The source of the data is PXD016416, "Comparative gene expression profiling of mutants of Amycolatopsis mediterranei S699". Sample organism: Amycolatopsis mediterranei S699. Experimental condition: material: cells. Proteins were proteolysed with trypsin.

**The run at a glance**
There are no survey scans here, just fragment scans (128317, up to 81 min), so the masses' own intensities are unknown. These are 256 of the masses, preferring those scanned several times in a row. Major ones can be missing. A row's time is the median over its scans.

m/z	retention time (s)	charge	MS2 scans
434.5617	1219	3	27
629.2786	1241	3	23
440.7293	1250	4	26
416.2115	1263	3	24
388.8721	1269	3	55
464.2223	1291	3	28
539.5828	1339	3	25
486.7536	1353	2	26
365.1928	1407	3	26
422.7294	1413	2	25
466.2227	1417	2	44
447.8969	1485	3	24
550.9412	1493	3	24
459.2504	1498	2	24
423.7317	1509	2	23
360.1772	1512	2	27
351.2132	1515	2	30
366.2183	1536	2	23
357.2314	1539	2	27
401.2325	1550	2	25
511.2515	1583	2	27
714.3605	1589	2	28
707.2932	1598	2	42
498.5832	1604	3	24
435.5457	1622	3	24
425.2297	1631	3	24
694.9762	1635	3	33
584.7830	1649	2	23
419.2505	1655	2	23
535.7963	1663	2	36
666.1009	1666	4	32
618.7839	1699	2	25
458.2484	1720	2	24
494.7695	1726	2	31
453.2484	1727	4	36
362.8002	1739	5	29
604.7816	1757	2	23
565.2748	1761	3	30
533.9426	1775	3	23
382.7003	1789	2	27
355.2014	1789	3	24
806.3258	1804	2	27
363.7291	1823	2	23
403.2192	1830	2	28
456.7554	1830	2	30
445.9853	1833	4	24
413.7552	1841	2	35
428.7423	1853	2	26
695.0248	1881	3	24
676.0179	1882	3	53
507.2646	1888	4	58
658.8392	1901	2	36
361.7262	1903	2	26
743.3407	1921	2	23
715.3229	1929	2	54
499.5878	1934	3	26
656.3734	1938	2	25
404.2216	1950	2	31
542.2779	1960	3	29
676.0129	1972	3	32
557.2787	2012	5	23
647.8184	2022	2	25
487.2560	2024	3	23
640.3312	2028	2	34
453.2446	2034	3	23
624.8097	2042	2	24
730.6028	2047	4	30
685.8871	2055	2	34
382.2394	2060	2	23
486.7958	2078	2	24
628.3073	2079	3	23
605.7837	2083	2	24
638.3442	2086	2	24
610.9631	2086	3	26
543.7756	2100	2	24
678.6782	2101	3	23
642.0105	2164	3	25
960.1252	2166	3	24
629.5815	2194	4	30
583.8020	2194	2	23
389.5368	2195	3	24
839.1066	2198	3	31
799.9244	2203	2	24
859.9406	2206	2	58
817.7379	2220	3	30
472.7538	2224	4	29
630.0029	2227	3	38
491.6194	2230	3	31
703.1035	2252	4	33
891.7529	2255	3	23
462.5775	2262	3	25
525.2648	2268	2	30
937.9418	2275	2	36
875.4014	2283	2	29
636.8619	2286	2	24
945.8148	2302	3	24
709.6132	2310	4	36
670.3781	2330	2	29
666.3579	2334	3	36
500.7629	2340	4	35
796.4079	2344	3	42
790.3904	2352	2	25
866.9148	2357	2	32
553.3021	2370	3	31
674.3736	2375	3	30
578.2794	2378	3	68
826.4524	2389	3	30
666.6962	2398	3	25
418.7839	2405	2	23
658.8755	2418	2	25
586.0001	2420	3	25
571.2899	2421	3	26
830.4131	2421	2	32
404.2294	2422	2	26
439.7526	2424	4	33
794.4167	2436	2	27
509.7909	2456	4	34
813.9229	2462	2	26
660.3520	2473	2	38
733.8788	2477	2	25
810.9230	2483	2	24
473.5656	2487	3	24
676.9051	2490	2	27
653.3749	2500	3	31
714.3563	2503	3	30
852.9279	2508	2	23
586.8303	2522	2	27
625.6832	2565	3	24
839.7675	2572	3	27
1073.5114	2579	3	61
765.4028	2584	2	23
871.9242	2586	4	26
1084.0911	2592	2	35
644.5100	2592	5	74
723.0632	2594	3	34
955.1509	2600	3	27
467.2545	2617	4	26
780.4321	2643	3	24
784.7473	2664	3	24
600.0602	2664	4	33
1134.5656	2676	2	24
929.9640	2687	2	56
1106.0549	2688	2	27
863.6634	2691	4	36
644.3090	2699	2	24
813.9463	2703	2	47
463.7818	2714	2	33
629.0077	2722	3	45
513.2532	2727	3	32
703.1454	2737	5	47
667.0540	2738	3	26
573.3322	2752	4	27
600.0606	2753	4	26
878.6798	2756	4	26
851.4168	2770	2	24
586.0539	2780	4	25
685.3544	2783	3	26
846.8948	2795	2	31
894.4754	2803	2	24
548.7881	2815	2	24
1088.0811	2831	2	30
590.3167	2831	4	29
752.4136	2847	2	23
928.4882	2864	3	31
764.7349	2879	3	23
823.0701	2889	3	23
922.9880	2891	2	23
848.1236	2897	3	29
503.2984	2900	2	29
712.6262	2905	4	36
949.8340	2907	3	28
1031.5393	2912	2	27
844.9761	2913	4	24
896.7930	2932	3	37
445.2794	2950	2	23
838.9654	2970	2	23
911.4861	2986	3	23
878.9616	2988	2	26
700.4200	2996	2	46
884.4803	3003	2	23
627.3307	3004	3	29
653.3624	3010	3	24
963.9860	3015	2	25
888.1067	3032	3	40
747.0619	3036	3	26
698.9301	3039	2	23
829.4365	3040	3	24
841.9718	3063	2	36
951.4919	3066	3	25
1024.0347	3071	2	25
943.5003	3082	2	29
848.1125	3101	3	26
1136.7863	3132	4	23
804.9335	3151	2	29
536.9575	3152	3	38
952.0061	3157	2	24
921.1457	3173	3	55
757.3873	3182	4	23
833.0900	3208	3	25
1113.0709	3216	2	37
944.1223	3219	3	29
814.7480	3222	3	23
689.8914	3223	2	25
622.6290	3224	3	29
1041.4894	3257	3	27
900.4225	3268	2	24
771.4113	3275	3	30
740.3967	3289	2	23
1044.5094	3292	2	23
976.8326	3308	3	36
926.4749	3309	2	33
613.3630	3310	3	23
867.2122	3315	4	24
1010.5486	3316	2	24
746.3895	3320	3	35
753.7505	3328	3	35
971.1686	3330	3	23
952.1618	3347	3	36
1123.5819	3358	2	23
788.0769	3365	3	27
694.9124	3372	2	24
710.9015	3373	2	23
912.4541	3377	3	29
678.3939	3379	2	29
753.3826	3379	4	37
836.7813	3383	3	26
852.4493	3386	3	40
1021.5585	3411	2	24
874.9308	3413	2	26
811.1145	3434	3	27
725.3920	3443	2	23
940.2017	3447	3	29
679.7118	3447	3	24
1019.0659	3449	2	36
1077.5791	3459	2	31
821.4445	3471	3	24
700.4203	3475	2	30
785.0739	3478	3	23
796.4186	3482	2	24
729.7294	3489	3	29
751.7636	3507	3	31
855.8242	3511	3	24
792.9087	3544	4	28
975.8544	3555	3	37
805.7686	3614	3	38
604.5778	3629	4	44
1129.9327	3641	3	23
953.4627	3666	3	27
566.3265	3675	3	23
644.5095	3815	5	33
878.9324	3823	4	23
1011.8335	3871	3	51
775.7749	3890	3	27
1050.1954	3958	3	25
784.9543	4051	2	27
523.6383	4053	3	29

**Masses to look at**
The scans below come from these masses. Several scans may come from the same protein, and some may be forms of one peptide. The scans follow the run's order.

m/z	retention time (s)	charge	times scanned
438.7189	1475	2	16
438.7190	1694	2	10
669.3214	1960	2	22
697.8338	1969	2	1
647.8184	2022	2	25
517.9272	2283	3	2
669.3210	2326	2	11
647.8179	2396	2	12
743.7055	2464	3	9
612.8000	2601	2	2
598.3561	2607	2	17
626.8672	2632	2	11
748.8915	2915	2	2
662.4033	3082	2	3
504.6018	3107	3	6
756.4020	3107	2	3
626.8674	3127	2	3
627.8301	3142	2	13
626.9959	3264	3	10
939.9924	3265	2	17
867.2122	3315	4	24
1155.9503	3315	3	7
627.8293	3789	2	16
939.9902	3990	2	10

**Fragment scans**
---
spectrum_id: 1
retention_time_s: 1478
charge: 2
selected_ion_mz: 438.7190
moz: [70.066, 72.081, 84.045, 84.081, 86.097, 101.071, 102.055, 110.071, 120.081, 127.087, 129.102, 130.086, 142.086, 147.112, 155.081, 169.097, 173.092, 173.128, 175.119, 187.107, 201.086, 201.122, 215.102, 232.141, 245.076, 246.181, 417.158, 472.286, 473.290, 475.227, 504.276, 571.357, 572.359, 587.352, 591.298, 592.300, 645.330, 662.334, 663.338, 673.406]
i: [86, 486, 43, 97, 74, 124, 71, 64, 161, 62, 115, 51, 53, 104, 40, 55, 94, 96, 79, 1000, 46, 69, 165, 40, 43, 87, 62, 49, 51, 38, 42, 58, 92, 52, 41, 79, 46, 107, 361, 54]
Interpreted peaks: 147.11 y1, 246.18 y2, 591.30 y5, 662.33 y6, 215.10 b2, 129.10 y1-H2O, 130.09 y1-NH3, 187.11 a2, 155.08 int AT-H2O, 173.09 int AT, 245.08 int DE, 417.16 int ATDE, 72.08 immonium V, 84.05 immonium E-H2O, 84.08 immonium K-NH3, 102.06 immonium E
ID: DVATDEVK - 98%
Source protein: Catalase-peroxidase (katG, A0A9R0NXZ1)

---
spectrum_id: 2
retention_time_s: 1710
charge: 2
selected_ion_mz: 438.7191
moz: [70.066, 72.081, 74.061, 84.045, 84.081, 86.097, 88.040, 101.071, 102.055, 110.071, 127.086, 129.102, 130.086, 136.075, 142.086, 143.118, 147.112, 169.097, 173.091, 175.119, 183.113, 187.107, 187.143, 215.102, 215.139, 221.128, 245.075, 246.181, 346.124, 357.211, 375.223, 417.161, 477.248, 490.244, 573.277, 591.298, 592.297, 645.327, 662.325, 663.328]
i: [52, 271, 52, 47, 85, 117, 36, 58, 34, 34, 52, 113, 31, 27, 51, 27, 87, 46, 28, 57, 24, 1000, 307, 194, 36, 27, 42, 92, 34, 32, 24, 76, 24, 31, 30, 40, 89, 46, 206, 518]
The same precursor as scan 1, but 4 min later. Recurring here: that scan's b2, y1, y2 and y5.
Interpreted peaks: 147.11 y1, 246.18 y2, 375.22 y3, 490.24 y4, 591.30 y5, 215.10 b2, 129.10 y1-H2O, 130.09 y1-NH3, 357.21 y3-H2O, 88.04 a1, 187.11 a2, 173.09 int AT, 245.08 int DE, 346.12 int TDE, 417.16 int ATDE, 72.08 immonium V, 74.06 immonium T, 84.05 immonium E-H2O, 84.08 immonium K-NH3, 102.06 immonium E
ID: DVATDEVK - 99%
Source protein: Catalase-peroxidase (katG, A0A9R0NXZ1)

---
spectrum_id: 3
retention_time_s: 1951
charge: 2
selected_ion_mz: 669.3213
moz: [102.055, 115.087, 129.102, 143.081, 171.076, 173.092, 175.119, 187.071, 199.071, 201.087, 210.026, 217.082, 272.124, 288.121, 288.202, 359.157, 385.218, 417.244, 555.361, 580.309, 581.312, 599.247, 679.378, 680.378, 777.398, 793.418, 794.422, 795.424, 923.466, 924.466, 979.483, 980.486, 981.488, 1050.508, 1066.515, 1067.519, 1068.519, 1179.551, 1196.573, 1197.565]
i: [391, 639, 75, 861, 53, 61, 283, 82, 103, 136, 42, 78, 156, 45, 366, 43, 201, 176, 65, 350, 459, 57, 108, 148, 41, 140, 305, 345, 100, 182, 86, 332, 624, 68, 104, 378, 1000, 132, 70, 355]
Interpreted peaks: 175.12 y1, 288.20 y2, 417.24 y3, 580.31 y4, 679.38 y5, 793.42 y6, 979.48 y8, 1066.52 y9, 143.08 b2, 272.12 b3, 359.16 b4, 115.09 a2, 288.12 int AES, 102.06 immonium E
ID: AAESGENVYEIR - 99%
Source protein: Catalase-peroxidase (katG, A0A9R0NXZ1)

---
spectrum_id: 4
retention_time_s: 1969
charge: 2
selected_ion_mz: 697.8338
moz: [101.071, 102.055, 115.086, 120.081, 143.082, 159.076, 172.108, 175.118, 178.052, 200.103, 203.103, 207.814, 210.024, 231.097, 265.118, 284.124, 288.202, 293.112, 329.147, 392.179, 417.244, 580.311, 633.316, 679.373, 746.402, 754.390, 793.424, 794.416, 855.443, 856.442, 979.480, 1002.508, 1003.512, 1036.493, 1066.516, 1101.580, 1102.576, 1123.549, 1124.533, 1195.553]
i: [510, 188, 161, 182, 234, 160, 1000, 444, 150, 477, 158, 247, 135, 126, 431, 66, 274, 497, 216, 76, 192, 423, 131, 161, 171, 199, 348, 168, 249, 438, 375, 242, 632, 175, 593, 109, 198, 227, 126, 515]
Compared with scan 3, the neutral mass is about 57.03 Da heavier. Recurring here: that scan's y1, y2, y3, y4, y5, y6, y8 and y9. Shifted by that mass: that scan's b2 to 200.10, b3 to 329.15.
Interpreted peaks: 175.12 y1, 288.20 y2, 417.24 y3, 580.31 y4, 679.37 y5, 793.42 y6, 979.48 y8, 1066.52 y9, 1195.55 y10, 200.10 b2, 329.15 b3, 101.07 a1, 172.11 a2, 265.12 int YE-CO, 293.11 int YE, 392.18 int VYE, 102.06 immonium E
ID: [+57.0215]-AAESGENVYEIR - 70%
Source protein: Catalase-peroxidase (katG, A0A9R0NXZ1), if the peptide is right

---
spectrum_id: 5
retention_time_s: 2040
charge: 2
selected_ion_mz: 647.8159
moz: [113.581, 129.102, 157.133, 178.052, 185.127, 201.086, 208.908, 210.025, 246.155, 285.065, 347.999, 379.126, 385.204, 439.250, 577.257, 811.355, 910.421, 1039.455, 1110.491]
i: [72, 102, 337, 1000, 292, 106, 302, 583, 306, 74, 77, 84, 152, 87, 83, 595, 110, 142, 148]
Interpreted peaks: 246.16 y2, 577.26 y5, 811.36 y7, 910.42 y8, 1039.46 y9, 1110.49 y10, 185.13 b2, 385.20 b4, 157.13 a2, 201.09 int AE
ID: ALAEVYASEDAR - 99%
Source protein: Catalase-peroxidase (katG, A0A9R0NXZ1)

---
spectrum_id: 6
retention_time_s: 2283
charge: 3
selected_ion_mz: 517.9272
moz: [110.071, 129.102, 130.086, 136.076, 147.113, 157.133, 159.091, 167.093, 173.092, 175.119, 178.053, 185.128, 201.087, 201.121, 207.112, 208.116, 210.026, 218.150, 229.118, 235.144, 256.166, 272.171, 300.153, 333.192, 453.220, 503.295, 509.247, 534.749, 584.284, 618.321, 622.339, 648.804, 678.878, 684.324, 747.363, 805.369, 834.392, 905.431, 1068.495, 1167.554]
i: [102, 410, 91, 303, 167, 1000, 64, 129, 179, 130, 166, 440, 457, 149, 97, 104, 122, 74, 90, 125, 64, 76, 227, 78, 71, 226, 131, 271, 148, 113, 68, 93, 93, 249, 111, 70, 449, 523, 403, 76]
Relative to scan 5, the neutral mass is about 257.14 Da heavier. Shared peaks include that scan's b2. Moved by the same mass: that scan's y2 to 503.30 (y4 here), y5 to 834.39 (y7 here), y7 to 1068.50 (y9 here), y8 to 1167.55 (y10 here).
Interpreted peaks: 147.11 y1, 503.30 y4, 618.32 y5, 747.36 y6, 834.39 y7, 905.43 y8, 453.22 y8++, 1068.50 y9, 534.75 y9++, 1167.55 y10, 584.28 y10++, 648.80 y11++, 684.32 y12++, 185.13 b2, 256.17 b3, 129.10 y1-H2O, 130.09 y1-NH3, 208.12 y3-NH3++, 157.13 a2, 173.09 int AE-CO, 201.09 int AE, 201.12 int EV-CO, 229.12 int EV, 300.15 int AEV, 136.08 immonium Y
ID: ALAEVYASEDAREK - 99%
Source protein: Catalase-peroxidase (katG, A0A9R0NXZ1)

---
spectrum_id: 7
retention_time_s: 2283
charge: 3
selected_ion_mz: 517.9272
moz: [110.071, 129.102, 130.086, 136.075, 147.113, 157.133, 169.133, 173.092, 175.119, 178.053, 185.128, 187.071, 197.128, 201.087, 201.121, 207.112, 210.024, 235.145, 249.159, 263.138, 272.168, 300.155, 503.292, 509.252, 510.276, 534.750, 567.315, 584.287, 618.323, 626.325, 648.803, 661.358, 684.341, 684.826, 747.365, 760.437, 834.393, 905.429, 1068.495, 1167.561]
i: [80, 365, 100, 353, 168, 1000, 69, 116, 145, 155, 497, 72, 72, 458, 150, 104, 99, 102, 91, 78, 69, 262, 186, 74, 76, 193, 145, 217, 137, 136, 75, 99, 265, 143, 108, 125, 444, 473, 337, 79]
The same precursor as scan 6 and at about the same time. Recurring here: scan 6's y6, y7, y8, y9, y9++, y10, y10++ and y11++.
Interpreted peaks: 147.11 y1, 503.29 y4, 618.32 y5, 747.37 y6, 834.39 y7, 905.43 y8, 1068.50 y9, 534.75 y9++, 1167.56 y10, 584.29 y10++, 648.80 y11++, 185.13 b2, 129.10 y1-H2O, 130.09 y1-NH3, 157.13 a2, 173.09 int AE-CO, 187.07 int DA, 201.09 int AE, 235.15 int VY-CO, 263.14 int VY, 300.16 int AEV, 136.08 immonium Y
ID: ALAEVYASEDAREK - 99%
Source protein: Catalase-peroxidase (katG, A0A9R0NXZ1)

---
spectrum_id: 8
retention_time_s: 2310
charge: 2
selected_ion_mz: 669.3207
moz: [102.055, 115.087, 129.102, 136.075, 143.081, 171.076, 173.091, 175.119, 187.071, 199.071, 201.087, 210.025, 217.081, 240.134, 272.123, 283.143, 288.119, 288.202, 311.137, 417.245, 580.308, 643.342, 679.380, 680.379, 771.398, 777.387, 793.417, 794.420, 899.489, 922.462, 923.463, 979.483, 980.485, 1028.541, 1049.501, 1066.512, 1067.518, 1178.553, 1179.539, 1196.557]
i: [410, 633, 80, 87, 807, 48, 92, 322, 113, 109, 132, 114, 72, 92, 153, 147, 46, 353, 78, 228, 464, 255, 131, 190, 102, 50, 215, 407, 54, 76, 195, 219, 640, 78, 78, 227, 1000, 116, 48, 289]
The same precursor as scan 3, but 6 min later. Recurring here: that scan's y1, y2, y3, y4, y5, y6, y8 and y9.
Interpreted peaks: 175.12 y1, 288.20 y2, 417.25 y3, 580.31 y4, 679.38 y5, 793.42 y6, 922.46 y7, 979.48 y8, 1066.51 y9, 143.08 b2, 272.12 b3, 115.09 a2, 173.09 int AE-CO, 187.07 int GE, 199.07 int ES-H2O, 201.09 int AE, 217.08 int ES, 288.12 int AES, 102.06 immonium E, 136.08 immonium Y
ID: AAESGENVYEIR - 99%
Source protein: Catalase-peroxidase (katG, A0A9R0NXZ1)

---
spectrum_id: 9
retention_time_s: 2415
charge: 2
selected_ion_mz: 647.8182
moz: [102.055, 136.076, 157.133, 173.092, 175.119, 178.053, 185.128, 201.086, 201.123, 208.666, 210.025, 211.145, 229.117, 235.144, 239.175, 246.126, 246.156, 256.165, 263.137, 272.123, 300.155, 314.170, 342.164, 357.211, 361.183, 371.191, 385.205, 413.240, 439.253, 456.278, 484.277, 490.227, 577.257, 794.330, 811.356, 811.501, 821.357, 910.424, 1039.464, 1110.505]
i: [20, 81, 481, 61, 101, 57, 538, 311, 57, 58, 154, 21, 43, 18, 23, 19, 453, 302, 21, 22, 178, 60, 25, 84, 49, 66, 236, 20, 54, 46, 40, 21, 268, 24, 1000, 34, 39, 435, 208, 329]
Same precursor as scan 5, but 6 min later. Recurring here: that scan's b2, b4, y2, y5, y7, y8, y9 and y10.
Interpreted peaks: 175.12 y1, 246.16 y2, 361.18 y3, 490.23 y4, 577.26 y5, 811.36 y7, 910.42 y8, 1039.46 y9, 1110.51 y10, 185.13 b2, 256.17 b3, 385.21 b4, 484.28 b5, 794.33 y7-NH3, 157.13 a2, 357.21 a4, 456.28 a5, 173.09 int AE-CO, 201.09 int AE, 201.12 int EV-CO, 229.12 int EV, 235.14 int VY-CO, 263.14 int VY, 300.16 int AEV, 314.17 int LAE, 413.24 int LAEV, 102.06 immonium E, 136.08 immonium Y
ID: ALAEVYASEDAR - 99%
Source protein: Catalase-peroxidase (katG, A0A9R0NXZ1)

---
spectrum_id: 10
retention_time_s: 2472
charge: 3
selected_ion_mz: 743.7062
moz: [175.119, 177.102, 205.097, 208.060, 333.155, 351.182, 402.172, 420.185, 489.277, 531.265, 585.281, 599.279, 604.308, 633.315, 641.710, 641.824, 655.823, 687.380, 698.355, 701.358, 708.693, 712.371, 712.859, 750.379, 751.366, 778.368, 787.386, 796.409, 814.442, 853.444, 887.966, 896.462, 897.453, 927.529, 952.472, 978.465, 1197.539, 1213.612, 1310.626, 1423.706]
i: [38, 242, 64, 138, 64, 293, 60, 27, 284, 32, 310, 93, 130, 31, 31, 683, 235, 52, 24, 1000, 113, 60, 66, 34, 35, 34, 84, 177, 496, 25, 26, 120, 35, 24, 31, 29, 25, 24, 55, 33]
Interpreted peaks: none
ID: no confident match

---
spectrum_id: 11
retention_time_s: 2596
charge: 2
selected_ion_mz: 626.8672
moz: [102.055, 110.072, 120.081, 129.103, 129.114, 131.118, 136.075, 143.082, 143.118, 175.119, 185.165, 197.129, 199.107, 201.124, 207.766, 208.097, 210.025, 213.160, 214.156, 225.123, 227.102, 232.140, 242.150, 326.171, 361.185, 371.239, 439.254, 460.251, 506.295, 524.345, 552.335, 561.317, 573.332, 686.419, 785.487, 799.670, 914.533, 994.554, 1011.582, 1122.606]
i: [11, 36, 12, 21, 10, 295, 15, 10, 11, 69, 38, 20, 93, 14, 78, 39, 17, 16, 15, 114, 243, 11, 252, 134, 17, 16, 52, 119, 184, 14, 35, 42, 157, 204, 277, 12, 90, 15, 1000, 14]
Interpreted peaks: 175.12 y1, 361.19 y2, 460.25 y3, 573.33 y4, 686.42 y5, 785.49 y6, 914.53 y7, 1011.58 y8, 506.30 y8++, 242.15 b2, 994.55 y8-NH3, 1122.61 y9-NH3, 561.32 y9-H2O++, 225.12 b2-NH3, 214.16 a2, 185.17 int VL-CO, 199.11 int PE-CO, 213.16 int VL, 227.10 int PE, 326.17 int PEV, 439.25 int PEVL, 552.34 int PEVLL, 102.06 immonium E, 129.11 immonium R
ID: LQPEVLLVE[+57.0215]R - 75%
Source protein: Catalase-peroxidase (katG, A0A9R0NXZ1), if the peptide is right

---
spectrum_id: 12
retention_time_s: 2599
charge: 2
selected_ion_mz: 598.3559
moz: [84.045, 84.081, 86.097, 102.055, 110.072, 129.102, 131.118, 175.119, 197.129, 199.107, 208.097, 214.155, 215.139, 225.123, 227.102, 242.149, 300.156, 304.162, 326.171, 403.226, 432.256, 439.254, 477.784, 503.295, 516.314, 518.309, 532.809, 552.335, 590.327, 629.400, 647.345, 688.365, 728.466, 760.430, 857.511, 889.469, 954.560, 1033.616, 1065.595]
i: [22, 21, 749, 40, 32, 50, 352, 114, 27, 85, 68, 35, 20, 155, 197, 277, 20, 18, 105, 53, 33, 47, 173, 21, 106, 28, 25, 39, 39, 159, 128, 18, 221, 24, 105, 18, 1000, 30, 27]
Interpreted peaks: 175.12 y1, 304.16 y2, 403.23 y3, 516.31 y4, 629.40 y5, 728.47 y6, 857.51 y7, 954.56 y8, 477.78 y8++, 242.15 b2, 1065.60 y9-NH3, 532.81 y9-H2O++, 225.12 b2-NH3, 214.16 a2, 199.11 int PE-CO, 227.10 int PE, 326.17 int PEV, 439.25 int PEVL, 552.34 int PEVLL, 84.05 immonium E-H2O, 86.10 immonium L/I, 102.06 immonium E
ID: LQPEVLLVER - 99%
Source protein: Catalase-peroxidase (katG, A0A9R0NXZ1)

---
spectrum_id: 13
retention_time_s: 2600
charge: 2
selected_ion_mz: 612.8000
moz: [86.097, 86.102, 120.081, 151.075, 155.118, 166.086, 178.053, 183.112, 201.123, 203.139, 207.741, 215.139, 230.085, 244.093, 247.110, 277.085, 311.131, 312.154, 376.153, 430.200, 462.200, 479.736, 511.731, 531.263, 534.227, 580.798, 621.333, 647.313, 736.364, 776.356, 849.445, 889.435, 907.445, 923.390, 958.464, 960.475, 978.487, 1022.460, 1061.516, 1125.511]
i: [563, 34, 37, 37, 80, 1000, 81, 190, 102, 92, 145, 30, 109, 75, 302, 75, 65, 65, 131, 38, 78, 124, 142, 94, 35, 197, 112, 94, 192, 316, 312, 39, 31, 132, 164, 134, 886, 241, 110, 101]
Interpreted peaks: 203.14 y2, 621.33 y5, 736.36 y6, 849.45 y7, 978.49 y8, 1125.51 y9, 247.11 b2, 376.15 b3, 907.45 b7, 1022.46 b8, 511.73 b8++, 960.48 y8-H2O, 183.11 b2-CH4SO, 312.15 b3-CH4SO, 889.44 b7-H2O, 958.46 b8-CH4SO, 580.80 p-CH4SO++, 277.09 int M[+15.9949]E, 534.23 int DRFD, 86.10 immonium L/I, 120.08 immonium F
ID: VM[+15.9949]ELDRFDLA - 99%
Source protein: Catalase-peroxidase (katG, A0A9R0NXZ1)

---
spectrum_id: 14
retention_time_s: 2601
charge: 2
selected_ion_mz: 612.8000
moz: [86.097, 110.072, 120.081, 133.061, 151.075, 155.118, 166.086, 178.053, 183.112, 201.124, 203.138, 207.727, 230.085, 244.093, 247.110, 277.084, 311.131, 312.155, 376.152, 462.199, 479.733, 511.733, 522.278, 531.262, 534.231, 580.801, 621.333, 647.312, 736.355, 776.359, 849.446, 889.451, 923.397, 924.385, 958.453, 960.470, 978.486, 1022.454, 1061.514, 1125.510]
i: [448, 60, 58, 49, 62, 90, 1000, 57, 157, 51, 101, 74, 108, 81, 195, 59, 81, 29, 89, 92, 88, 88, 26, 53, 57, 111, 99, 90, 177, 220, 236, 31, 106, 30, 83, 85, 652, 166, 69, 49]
The same precursor as scan 13 and at about the same time. Shared peaks include scan 13's b8, b8++, y2, y5, y6, y7, y8 and y9.
Interpreted peaks: 203.14 y2, 621.33 y5, 736.36 y6, 849.45 y7, 978.49 y8, 1125.51 y9, 247.11 b2, 376.15 b3, 1022.45 b8, 511.73 b8++, 960.47 y8-H2O, 1061.51 y9-CH4SO, 183.11 b2-CH4SO, 312.16 b3-CH4SO, 958.45 b8-CH4SO, 580.80 p-CH4SO++, 277.08 int M[+15.9949]E, 534.23 int DRFD, 86.10 immonium L/I, 120.08 immonium F
ID: VM[+15.9949]ELDRFDLA - 99%
Source protein: Catalase-peroxidase (katG, A0A9R0NXZ1)

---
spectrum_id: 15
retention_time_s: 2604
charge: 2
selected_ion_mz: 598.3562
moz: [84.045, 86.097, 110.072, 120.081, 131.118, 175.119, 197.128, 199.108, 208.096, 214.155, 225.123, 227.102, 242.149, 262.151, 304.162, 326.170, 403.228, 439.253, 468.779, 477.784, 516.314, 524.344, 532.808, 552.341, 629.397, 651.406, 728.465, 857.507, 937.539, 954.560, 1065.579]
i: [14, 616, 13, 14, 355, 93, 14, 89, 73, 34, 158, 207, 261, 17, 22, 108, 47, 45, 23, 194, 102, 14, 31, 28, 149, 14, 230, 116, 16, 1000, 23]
Same precursor as scan 12 and at about the same time. Shared peaks include scan 12's y2, y3, y4, y5, y6, y7, y8 and y8++.
Interpreted peaks: 175.12 y1, 304.16 y2, 403.23 y3, 516.31 y4, 629.40 y5, 728.47 y6, 857.51 y7, 954.56 y8, 477.78 y8++, 242.15 b2, 937.54 y8-NH3, 468.78 y8-H2O++, 532.81 y9-H2O++, 225.12 b2-NH3, 214.16 a2, 199.11 int PE-CO, 227.10 int PE, 326.17 int PEV, 439.25 int PEVL, 552.34 int PEVLL, 651.41 int PEVLLV, 84.05 immonium E-H2O, 86.10 immonium L/I
ID: LQPEVLLVER - 99%
Source protein: Catalase-peroxidase (katG, A0A9R0NXZ1)

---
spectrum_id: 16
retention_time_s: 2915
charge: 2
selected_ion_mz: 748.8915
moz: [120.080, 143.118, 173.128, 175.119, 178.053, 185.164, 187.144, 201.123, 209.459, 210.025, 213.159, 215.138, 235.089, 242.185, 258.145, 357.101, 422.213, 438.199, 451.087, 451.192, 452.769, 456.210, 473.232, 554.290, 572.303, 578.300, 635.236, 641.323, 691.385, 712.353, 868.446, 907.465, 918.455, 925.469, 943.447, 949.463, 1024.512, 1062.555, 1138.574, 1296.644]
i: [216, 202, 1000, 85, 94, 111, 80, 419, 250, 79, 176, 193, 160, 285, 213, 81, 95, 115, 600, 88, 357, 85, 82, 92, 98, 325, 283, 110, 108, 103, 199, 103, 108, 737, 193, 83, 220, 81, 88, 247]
Interpreted peaks: 235.09 y2, 641.32 y6, 712.35 y7, 868.45 y9, 925.47 y10, 1138.57 y12, 1296.64 y14, 201.12 b2, 258.15 b3, 473.23 b5, 572.30 b6, 907.47 y10-H2O, 456.21 b5-NH3, 554.29 b6-H2O, 173.13 a2, 185.16 int VL-CO, 187.14 int LT-CO, 213.16 int VL, 215.14 int LT
ID: SLGTNVGGVAHGVLTD - 99%
Source protein: Catalase-peroxidase (katG, A0A9R0NXZ1)

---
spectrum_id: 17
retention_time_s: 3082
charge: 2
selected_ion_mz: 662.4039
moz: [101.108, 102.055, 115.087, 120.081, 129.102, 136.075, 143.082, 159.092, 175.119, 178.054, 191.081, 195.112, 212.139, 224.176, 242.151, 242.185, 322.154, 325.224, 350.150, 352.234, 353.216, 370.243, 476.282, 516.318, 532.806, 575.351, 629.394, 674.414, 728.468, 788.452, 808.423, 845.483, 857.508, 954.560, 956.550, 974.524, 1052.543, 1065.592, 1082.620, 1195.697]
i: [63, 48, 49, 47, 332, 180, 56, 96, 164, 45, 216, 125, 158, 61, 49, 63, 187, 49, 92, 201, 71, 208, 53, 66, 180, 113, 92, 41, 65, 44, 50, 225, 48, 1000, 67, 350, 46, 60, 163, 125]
Against scan 15, this peptide measures about 128.10 Da heavier. Recurring here: that scan's y1, y4, y5, y6, y7 and y8. Shifted by that mass: scan 15's b2 to 370.24 (b3 here).
Interpreted peaks: 175.12 y1, 516.32 y4, 629.39 y5, 728.47 y6, 857.51 y7, 954.56 y8, 1082.62 y9, 1195.70 y10, 242.19 b2, 370.24 b3, 575.35 b10++, 1065.59 y9-NH3, 532.81 y9-H2O++, 224.18 b2-H2O, 352.23 b3-H2O, 353.22 b3-NH3, 101.11 a1, 242.15 int LQ, 102.06 immonium E
ID: KLQPEVLLVER - 99%
Source protein: Catalase-peroxidase (katG, A0A9R0NXZ1)

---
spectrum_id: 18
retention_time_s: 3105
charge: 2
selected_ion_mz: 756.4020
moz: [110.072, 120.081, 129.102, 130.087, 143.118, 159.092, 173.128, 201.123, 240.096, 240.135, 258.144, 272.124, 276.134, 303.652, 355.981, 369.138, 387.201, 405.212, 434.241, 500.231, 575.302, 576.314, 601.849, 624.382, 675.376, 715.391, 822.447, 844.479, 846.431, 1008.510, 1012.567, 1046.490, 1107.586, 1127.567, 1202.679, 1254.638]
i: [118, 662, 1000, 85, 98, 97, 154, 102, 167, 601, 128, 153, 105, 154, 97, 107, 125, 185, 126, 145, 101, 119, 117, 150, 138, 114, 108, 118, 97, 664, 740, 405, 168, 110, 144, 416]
Interpreted peaks: 434.24 y3, 576.31 y5, 675.38 y6, 822.45 y7, 1008.51 y9, 1107.59 y10, 1254.64 y11, 258.14 b2, 405.21 b3, 129.10 y1-H2O, 130.09 y1-NH3, 240.14 b2-H2O, 387.20 b3-H2O, 120.08 immonium F, 159.09 immonium W
ID: EKFVADFVAAWTK - 99%
Source protein: Catalase-peroxidase (katG, A0A9R0NXZ1)

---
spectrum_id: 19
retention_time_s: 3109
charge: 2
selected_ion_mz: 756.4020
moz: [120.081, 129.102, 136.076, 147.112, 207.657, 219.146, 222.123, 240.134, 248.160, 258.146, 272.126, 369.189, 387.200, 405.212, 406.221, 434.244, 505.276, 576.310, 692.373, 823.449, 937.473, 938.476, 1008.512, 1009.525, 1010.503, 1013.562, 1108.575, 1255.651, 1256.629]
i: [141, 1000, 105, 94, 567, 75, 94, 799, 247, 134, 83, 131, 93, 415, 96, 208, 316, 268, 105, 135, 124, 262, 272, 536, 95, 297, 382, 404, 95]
Same precursor as scan 18 and at about the same time. Shared peaks include that scan's b2, b3, y3, y5 and y9.
Interpreted peaks: 147.11 y1, 248.16 y2, 434.24 y3, 505.28 y4, 576.31 y5, 937.47 y8, 1008.51 y9, 258.15 b2, 405.21 b3, 129.10 y1-H2O, 240.13 b2-H2O, 387.20 b3-H2O, 120.08 immonium F
ID: EKFVADFVAAWTK - 99%
Source protein: Catalase-peroxidase (katG, A0A9R0NXZ1)

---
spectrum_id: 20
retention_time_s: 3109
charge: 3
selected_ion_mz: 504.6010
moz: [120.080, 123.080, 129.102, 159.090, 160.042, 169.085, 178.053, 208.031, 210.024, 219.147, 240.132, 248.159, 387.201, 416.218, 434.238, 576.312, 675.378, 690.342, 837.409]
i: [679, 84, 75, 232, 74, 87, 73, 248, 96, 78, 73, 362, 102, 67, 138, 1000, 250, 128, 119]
The same neutral mass as scan 18, at another charge and at about the same time. Shared peaks include that scan's y3, y5 and y6.
Interpreted peaks: 248.16 y2, 434.24 y3, 576.31 y5, 675.38 y6, 690.34 b6, 837.41 b7, 129.10 y1-H2O, 240.13 b2-H2O, 387.20 b3-H2O, 120.08 immonium F, 159.09 immonium W
ID: EKFVADFVAAWTK - 90%
Source protein: Catalase-peroxidase (katG, A0A9R0NXZ1)

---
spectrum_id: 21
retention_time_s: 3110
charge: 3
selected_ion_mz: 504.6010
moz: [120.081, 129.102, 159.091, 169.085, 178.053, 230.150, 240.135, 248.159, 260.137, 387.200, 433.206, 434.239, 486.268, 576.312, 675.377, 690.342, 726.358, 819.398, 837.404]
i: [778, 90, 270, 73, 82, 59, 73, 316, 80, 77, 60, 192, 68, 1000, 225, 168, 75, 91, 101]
The same precursor as scan 20 and at about the same time. Shared peaks include that scan's b6, b7, y2, y3, y5 and y6.
Interpreted peaks: 248.16 y2, 434.24 y3, 576.31 y5, 675.38 y6, 690.34 b6, 837.40 b7, 129.10 y1-H2O, 240.14 b2-H2O, 387.20 b3-H2O, 486.27 b4-H2O, 819.40 b7-H2O, 230.15 a2, 433.21 int FVAD, 120.08 immonium F, 159.09 immonium W
ID: EKFVADFVAAWTK - 90%
Source protein: Catalase-peroxidase (katG, A0A9R0NXZ1)

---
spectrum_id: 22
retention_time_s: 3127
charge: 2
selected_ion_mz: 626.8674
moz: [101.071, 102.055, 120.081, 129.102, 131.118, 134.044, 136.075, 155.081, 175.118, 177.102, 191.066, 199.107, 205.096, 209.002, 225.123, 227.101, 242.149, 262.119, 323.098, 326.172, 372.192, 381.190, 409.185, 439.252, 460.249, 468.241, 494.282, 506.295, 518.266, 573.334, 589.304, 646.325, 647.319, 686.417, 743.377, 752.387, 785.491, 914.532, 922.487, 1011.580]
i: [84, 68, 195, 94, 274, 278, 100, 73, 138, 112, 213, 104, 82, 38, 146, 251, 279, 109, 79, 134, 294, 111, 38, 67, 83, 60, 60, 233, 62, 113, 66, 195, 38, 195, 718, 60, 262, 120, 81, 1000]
Relative to scan 15, the neutral mass is about 57.02 Da heavier. Shared peaks include scan 15's b2 and y1. Moved by the same mass: scan 15's y3 to 460.25, y4 to 573.33, y5 to 686.42, y6 to 785.49, y7 to 914.53.
Interpreted peaks: 175.12 y1, 460.25 y3, 573.33 y4, 686.42 y5, 785.49 y6, 914.53 y7, 1011.58 y8, 506.30 y8++, 242.15 b2, 468.24 b4, 225.12 b2-NH3, 326.17 int PEV, 439.25 int PEVL, 101.07 immonium Q, 102.06 immonium E
ID: LQPEVLLVE[+57.0215]R - 75%
Source protein: Catalase-peroxidase (katG, A0A9R0NXZ1), if the peptide is right

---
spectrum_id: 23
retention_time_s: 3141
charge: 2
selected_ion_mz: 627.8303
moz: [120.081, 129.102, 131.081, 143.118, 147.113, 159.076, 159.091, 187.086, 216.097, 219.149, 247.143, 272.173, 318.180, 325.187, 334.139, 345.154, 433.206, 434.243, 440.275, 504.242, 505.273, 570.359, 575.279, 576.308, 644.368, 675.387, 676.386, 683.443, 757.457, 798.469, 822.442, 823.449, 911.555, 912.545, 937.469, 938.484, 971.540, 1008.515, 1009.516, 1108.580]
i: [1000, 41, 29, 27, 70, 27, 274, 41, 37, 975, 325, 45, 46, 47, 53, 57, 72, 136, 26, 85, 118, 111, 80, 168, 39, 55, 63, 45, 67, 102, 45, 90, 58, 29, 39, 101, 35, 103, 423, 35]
Against scan 20, this peptide measures about 257.14 Da lighter. The peaks in common include scan 20's y3, y5 and y6. Moved by the same mass: scan 20's b6 to 433.21 (b4 here).
Interpreted peaks: 147.11 y1, 434.24 y3, 505.27 y4, 576.31 y5, 675.39 y6, 822.44 y7, 937.47 y8, 1008.52 y9, 247.14 b2, 318.18 b3, 433.21 b4, 129.10 y1-H2O, 219.15 a2, 334.14 int ADF, 120.08 immonium F, 159.09 immonium W
ID: FVADFVAAWTK - 99%
Source protein: Catalase-peroxidase (katG, A0A9R0NXZ1)

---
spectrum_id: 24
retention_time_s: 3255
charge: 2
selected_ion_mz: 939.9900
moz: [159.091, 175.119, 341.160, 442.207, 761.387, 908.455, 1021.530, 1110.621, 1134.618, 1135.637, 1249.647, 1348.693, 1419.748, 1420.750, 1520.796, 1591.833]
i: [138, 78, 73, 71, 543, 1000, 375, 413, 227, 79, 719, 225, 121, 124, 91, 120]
Interpreted peaks: 175.12 y1, 761.39 y7, 908.46 y8, 1021.53 y9, 1134.62 y10, 1249.65 y11, 1419.75 y13, 1520.80 y14, 1591.83 y15, 341.16 b3-H2O, 442.21 b4-H2O, 159.09 immonium W, 1420.75 y13 isotope
ID: WTATAVDLIFGSNSQLR - 99%
Source protein: Catalase-peroxidase (katG, A0A9R0NXZ1)

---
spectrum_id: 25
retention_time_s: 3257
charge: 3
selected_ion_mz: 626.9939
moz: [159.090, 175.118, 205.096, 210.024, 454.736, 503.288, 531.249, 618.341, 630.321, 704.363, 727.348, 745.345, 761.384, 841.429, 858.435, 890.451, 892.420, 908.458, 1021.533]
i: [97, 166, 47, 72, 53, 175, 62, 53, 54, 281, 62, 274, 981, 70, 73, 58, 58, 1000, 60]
Same neutral mass as scan 24, in a different charge state and at about the same time. Shared peaks include that scan's y1, y7, y8 and y9.
Interpreted peaks: 175.12 y1, 503.29 y4, 704.36 y6, 761.38 y7, 908.46 y8, 454.74 y8++, 1021.53 y9, 531.25 b5, 630.32 b6, 745.35 b7, 858.44 b8, 890.45 y8-H2O, 727.35 b7-H2O, 205.10 int FG, 159.09 immonium W
ID: WTATAVDLIFGSNSQLR - 99%
Source protein: Catalase-peroxidase (katG, A0A9R0NXZ1)

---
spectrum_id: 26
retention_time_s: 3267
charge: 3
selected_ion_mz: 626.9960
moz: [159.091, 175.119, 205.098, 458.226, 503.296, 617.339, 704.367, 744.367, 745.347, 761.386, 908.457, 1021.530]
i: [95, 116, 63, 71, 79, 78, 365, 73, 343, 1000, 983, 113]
The same neutral mass as scan 24, in a different charge state and at about the same time. The peaks in common include that scan's y1, y7, y8 and y9.
Interpreted peaks: 175.12 y1, 503.30 y4, 617.34 y5, 704.37 y6, 761.39 y7, 908.46 y8, 1021.53 y9, 745.35 b7, 744.37 y7-NH3, 205.10 int FG, 159.09 immonium W
ID: WTATAVDLIFGSNSQLR - 99%
Source protein: Catalase-peroxidase (katG, A0A9R0NXZ1)

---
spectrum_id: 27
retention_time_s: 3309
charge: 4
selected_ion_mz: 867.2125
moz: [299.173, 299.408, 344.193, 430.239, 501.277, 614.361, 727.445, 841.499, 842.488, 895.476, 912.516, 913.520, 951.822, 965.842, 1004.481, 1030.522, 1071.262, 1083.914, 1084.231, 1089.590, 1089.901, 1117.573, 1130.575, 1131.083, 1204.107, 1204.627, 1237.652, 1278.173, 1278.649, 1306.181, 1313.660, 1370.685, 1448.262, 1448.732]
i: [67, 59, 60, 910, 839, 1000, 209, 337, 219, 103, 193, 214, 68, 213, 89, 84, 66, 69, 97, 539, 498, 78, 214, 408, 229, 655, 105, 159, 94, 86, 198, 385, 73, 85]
Interpreted peaks: 430.24 y4, 501.28 y5, 614.36 y6, 727.45 y7, 841.50 y8, 912.52 y9, 1130.58 b24++, 1204.11 b25++, 299.17 y6-NH3++, 1448.73 y14-NH3, 913.52 y9 isotope, 1131.08 b24++ isotope
ID: SLGTNVGGVAHGVLTDRPGVLSGDFFANLLAPGTR - 60%
Source protein: Catalase-peroxidase (katG, A0A9R0NXZ1), if the peptide is right

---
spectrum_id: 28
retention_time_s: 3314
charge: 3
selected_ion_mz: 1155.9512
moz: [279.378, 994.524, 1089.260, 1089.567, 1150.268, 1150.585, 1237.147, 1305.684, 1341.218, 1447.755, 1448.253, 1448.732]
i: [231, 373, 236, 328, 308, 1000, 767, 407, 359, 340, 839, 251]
Interpreted peaks: 994.52 y19++, 1237.15 y24++, 1305.68 y25++, 1341.22 y26++, 1447.76 y29++, 1448.73 y14-NH3, 1150.59 y22-NH3++, 1150.27 p-NH3+++, 1448.25 y29++ isotope
ID: SLGTNVGGVAHGVLTDRPGVLSGDFFANLLAPGTR - 60%
Source protein: Catalase-peroxidase (katG, A0A9R0NXZ1), if the peptide is right

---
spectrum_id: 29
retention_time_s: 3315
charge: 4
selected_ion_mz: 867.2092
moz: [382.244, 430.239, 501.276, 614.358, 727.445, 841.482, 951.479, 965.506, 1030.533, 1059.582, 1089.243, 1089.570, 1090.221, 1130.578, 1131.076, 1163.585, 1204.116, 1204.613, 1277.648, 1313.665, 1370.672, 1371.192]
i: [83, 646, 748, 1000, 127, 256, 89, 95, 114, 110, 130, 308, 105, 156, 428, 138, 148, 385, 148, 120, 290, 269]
Interpreted peaks: 430.24 y4, 501.28 y5, 614.36 y6, 727.45 y7, 841.48 y8, 1059.58 y10, 965.51 y29+++, 1089.24 y33+++, 1130.58 b24++, 1204.12 b25++, 1277.65 b26++, 951.48 b29+++, 1089.57 y33+++ isotope, 1204.61 b25++ isotope
ID: SLGTNVGGVAHGVLTDRPGVLSGDFFANLLAPGTR - 90%
Source protein: Catalase-peroxidase (katG, A0A9R0NXZ1)

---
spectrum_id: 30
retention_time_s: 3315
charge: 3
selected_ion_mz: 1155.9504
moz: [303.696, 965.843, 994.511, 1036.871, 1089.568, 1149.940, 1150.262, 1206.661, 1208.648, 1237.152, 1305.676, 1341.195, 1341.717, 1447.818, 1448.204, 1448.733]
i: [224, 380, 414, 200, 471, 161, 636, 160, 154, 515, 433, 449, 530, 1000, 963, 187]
Interpreted peaks: 1206.66 y11, 994.51 y19++, 1208.65 y23++, 1237.15 y24++, 1305.68 y25++, 1341.20 y26++, 1448.73 y14-NH3, 1149.94 p-H2O+++, 1150.26 p-NH3+++
ID: SLGTNVGGVAHGVLTDRPGVLSGDFFANLLAPGTR - 60%
Source protein: Catalase-peroxidase (katG, A0A9R0NXZ1), if the peptide is right

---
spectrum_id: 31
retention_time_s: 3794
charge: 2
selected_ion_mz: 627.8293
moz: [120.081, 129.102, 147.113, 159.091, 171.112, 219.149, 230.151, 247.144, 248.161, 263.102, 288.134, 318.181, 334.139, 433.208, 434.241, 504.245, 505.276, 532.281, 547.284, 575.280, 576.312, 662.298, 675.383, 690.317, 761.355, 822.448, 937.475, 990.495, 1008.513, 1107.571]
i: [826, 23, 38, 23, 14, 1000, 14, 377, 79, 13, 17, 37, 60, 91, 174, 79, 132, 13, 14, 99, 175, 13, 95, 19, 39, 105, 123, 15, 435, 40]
The same precursor as scan 23, but 11 min later. The peaks in common include scan 23's y1, y3, y4, y5, y6, y7, y8 and y9.
Interpreted peaks: 147.11 y1, 248.16 y2, 434.24 y3, 505.28 y4, 576.31 y5, 675.38 y6, 822.45 y7, 937.48 y8, 1008.51 y9, 247.14 b2, 318.18 b3, 433.21 b4, 129.10 y1-H2O, 230.15 y2-H2O, 990.50 y9-H2O, 219.15 a2, 171.11 int VA, 263.10 int DF, 288.13 int WT, 334.14 int ADF, 120.08 immonium F, 159.09 immonium W
ID: FVADFVAAWTK - 99%
Source protein: Catalase-peroxidase (katG, A0A9R0NXZ1)

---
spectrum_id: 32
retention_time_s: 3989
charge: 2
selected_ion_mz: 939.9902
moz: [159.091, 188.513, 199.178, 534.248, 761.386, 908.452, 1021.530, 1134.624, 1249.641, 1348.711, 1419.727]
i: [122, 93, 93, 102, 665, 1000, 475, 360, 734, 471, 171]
Same neutral mass as scan 26, in a different charge state, but 12 min later. The peaks in common include scan 26's y7, y8 and y9.
Interpreted peaks: 761.39 y7, 908.45 y8, 1021.53 y9, 1134.62 y10, 1249.64 y11, 1348.71 y12, 159.09 immonium W
ID: WTATAVDLIFGSNSQLR - 90%
Source protein: Catalase-peroxidase (katG, A0A9R0NXZ1)

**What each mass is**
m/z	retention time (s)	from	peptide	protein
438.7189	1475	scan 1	DVATDEVK	katG
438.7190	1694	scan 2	DVATDEVK	katG
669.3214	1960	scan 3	AAESGENVYEIR	katG
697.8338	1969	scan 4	[+57.0215]-AAESGENVYEIR (uncertain)	katG, if the peptide is right
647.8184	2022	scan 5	ALAEVYASEDAR	katG
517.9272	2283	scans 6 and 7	ALAEVYASEDAREK	katG
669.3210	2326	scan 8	AAESGENVYEIR	katG
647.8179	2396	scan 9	ALAEVYASEDAR	katG
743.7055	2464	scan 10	unknown	-
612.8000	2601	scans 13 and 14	VM[+15.9949]ELDRFDLA	katG
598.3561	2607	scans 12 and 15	LQPEVLLVER	katG
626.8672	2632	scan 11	LQPEVLLVE[+57.0215]R (uncertain)	katG, if the peptide is right
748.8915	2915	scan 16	SLGTNVGGVAHGVLTD	katG
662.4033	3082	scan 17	KLQPEVLLVER	katG
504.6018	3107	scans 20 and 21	EKFVADFVAAWTK	katG
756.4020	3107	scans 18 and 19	EKFVADFVAAWTK	katG
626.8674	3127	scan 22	LQPEVLLVE[+57.0215]R (uncertain)	katG, if the peptide is right
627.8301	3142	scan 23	FVADFVAAWTK	katG
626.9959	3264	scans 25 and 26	WTATAVDLIFGSNSQLR	katG
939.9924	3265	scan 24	WTATAVDLIFGSNSQLR	katG
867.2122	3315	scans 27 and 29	SLGTNVGGVAHGVLTDRPGVLSGDFFANLLAPGTR	katG
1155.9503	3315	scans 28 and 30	SLGTNVGGVAHGVLTDRPGVLSGDFFANLLAPGTR (uncertain)	katG, if the peptide is right
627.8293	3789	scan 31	FVADFVAAWTK	katG
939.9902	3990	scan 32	WTATAVDLIFGSNSQLR	katG

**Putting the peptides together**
- Scans 1, 2, 3, 5, 6, 7, 8, 9, 12, 13, 14, 15, 16, 17, 18, 19, 20, 21, 23, 24, 25, 26, 29, 31 and 32: 12 peptides of Catalase-peroxidase (katG, A0A9R0NXZ1). These scans cover residues 619-629, 649-683 and 686-757 of its 757 residues. Scans 4, 11, 22, 27, 28 and 30 may belong here too.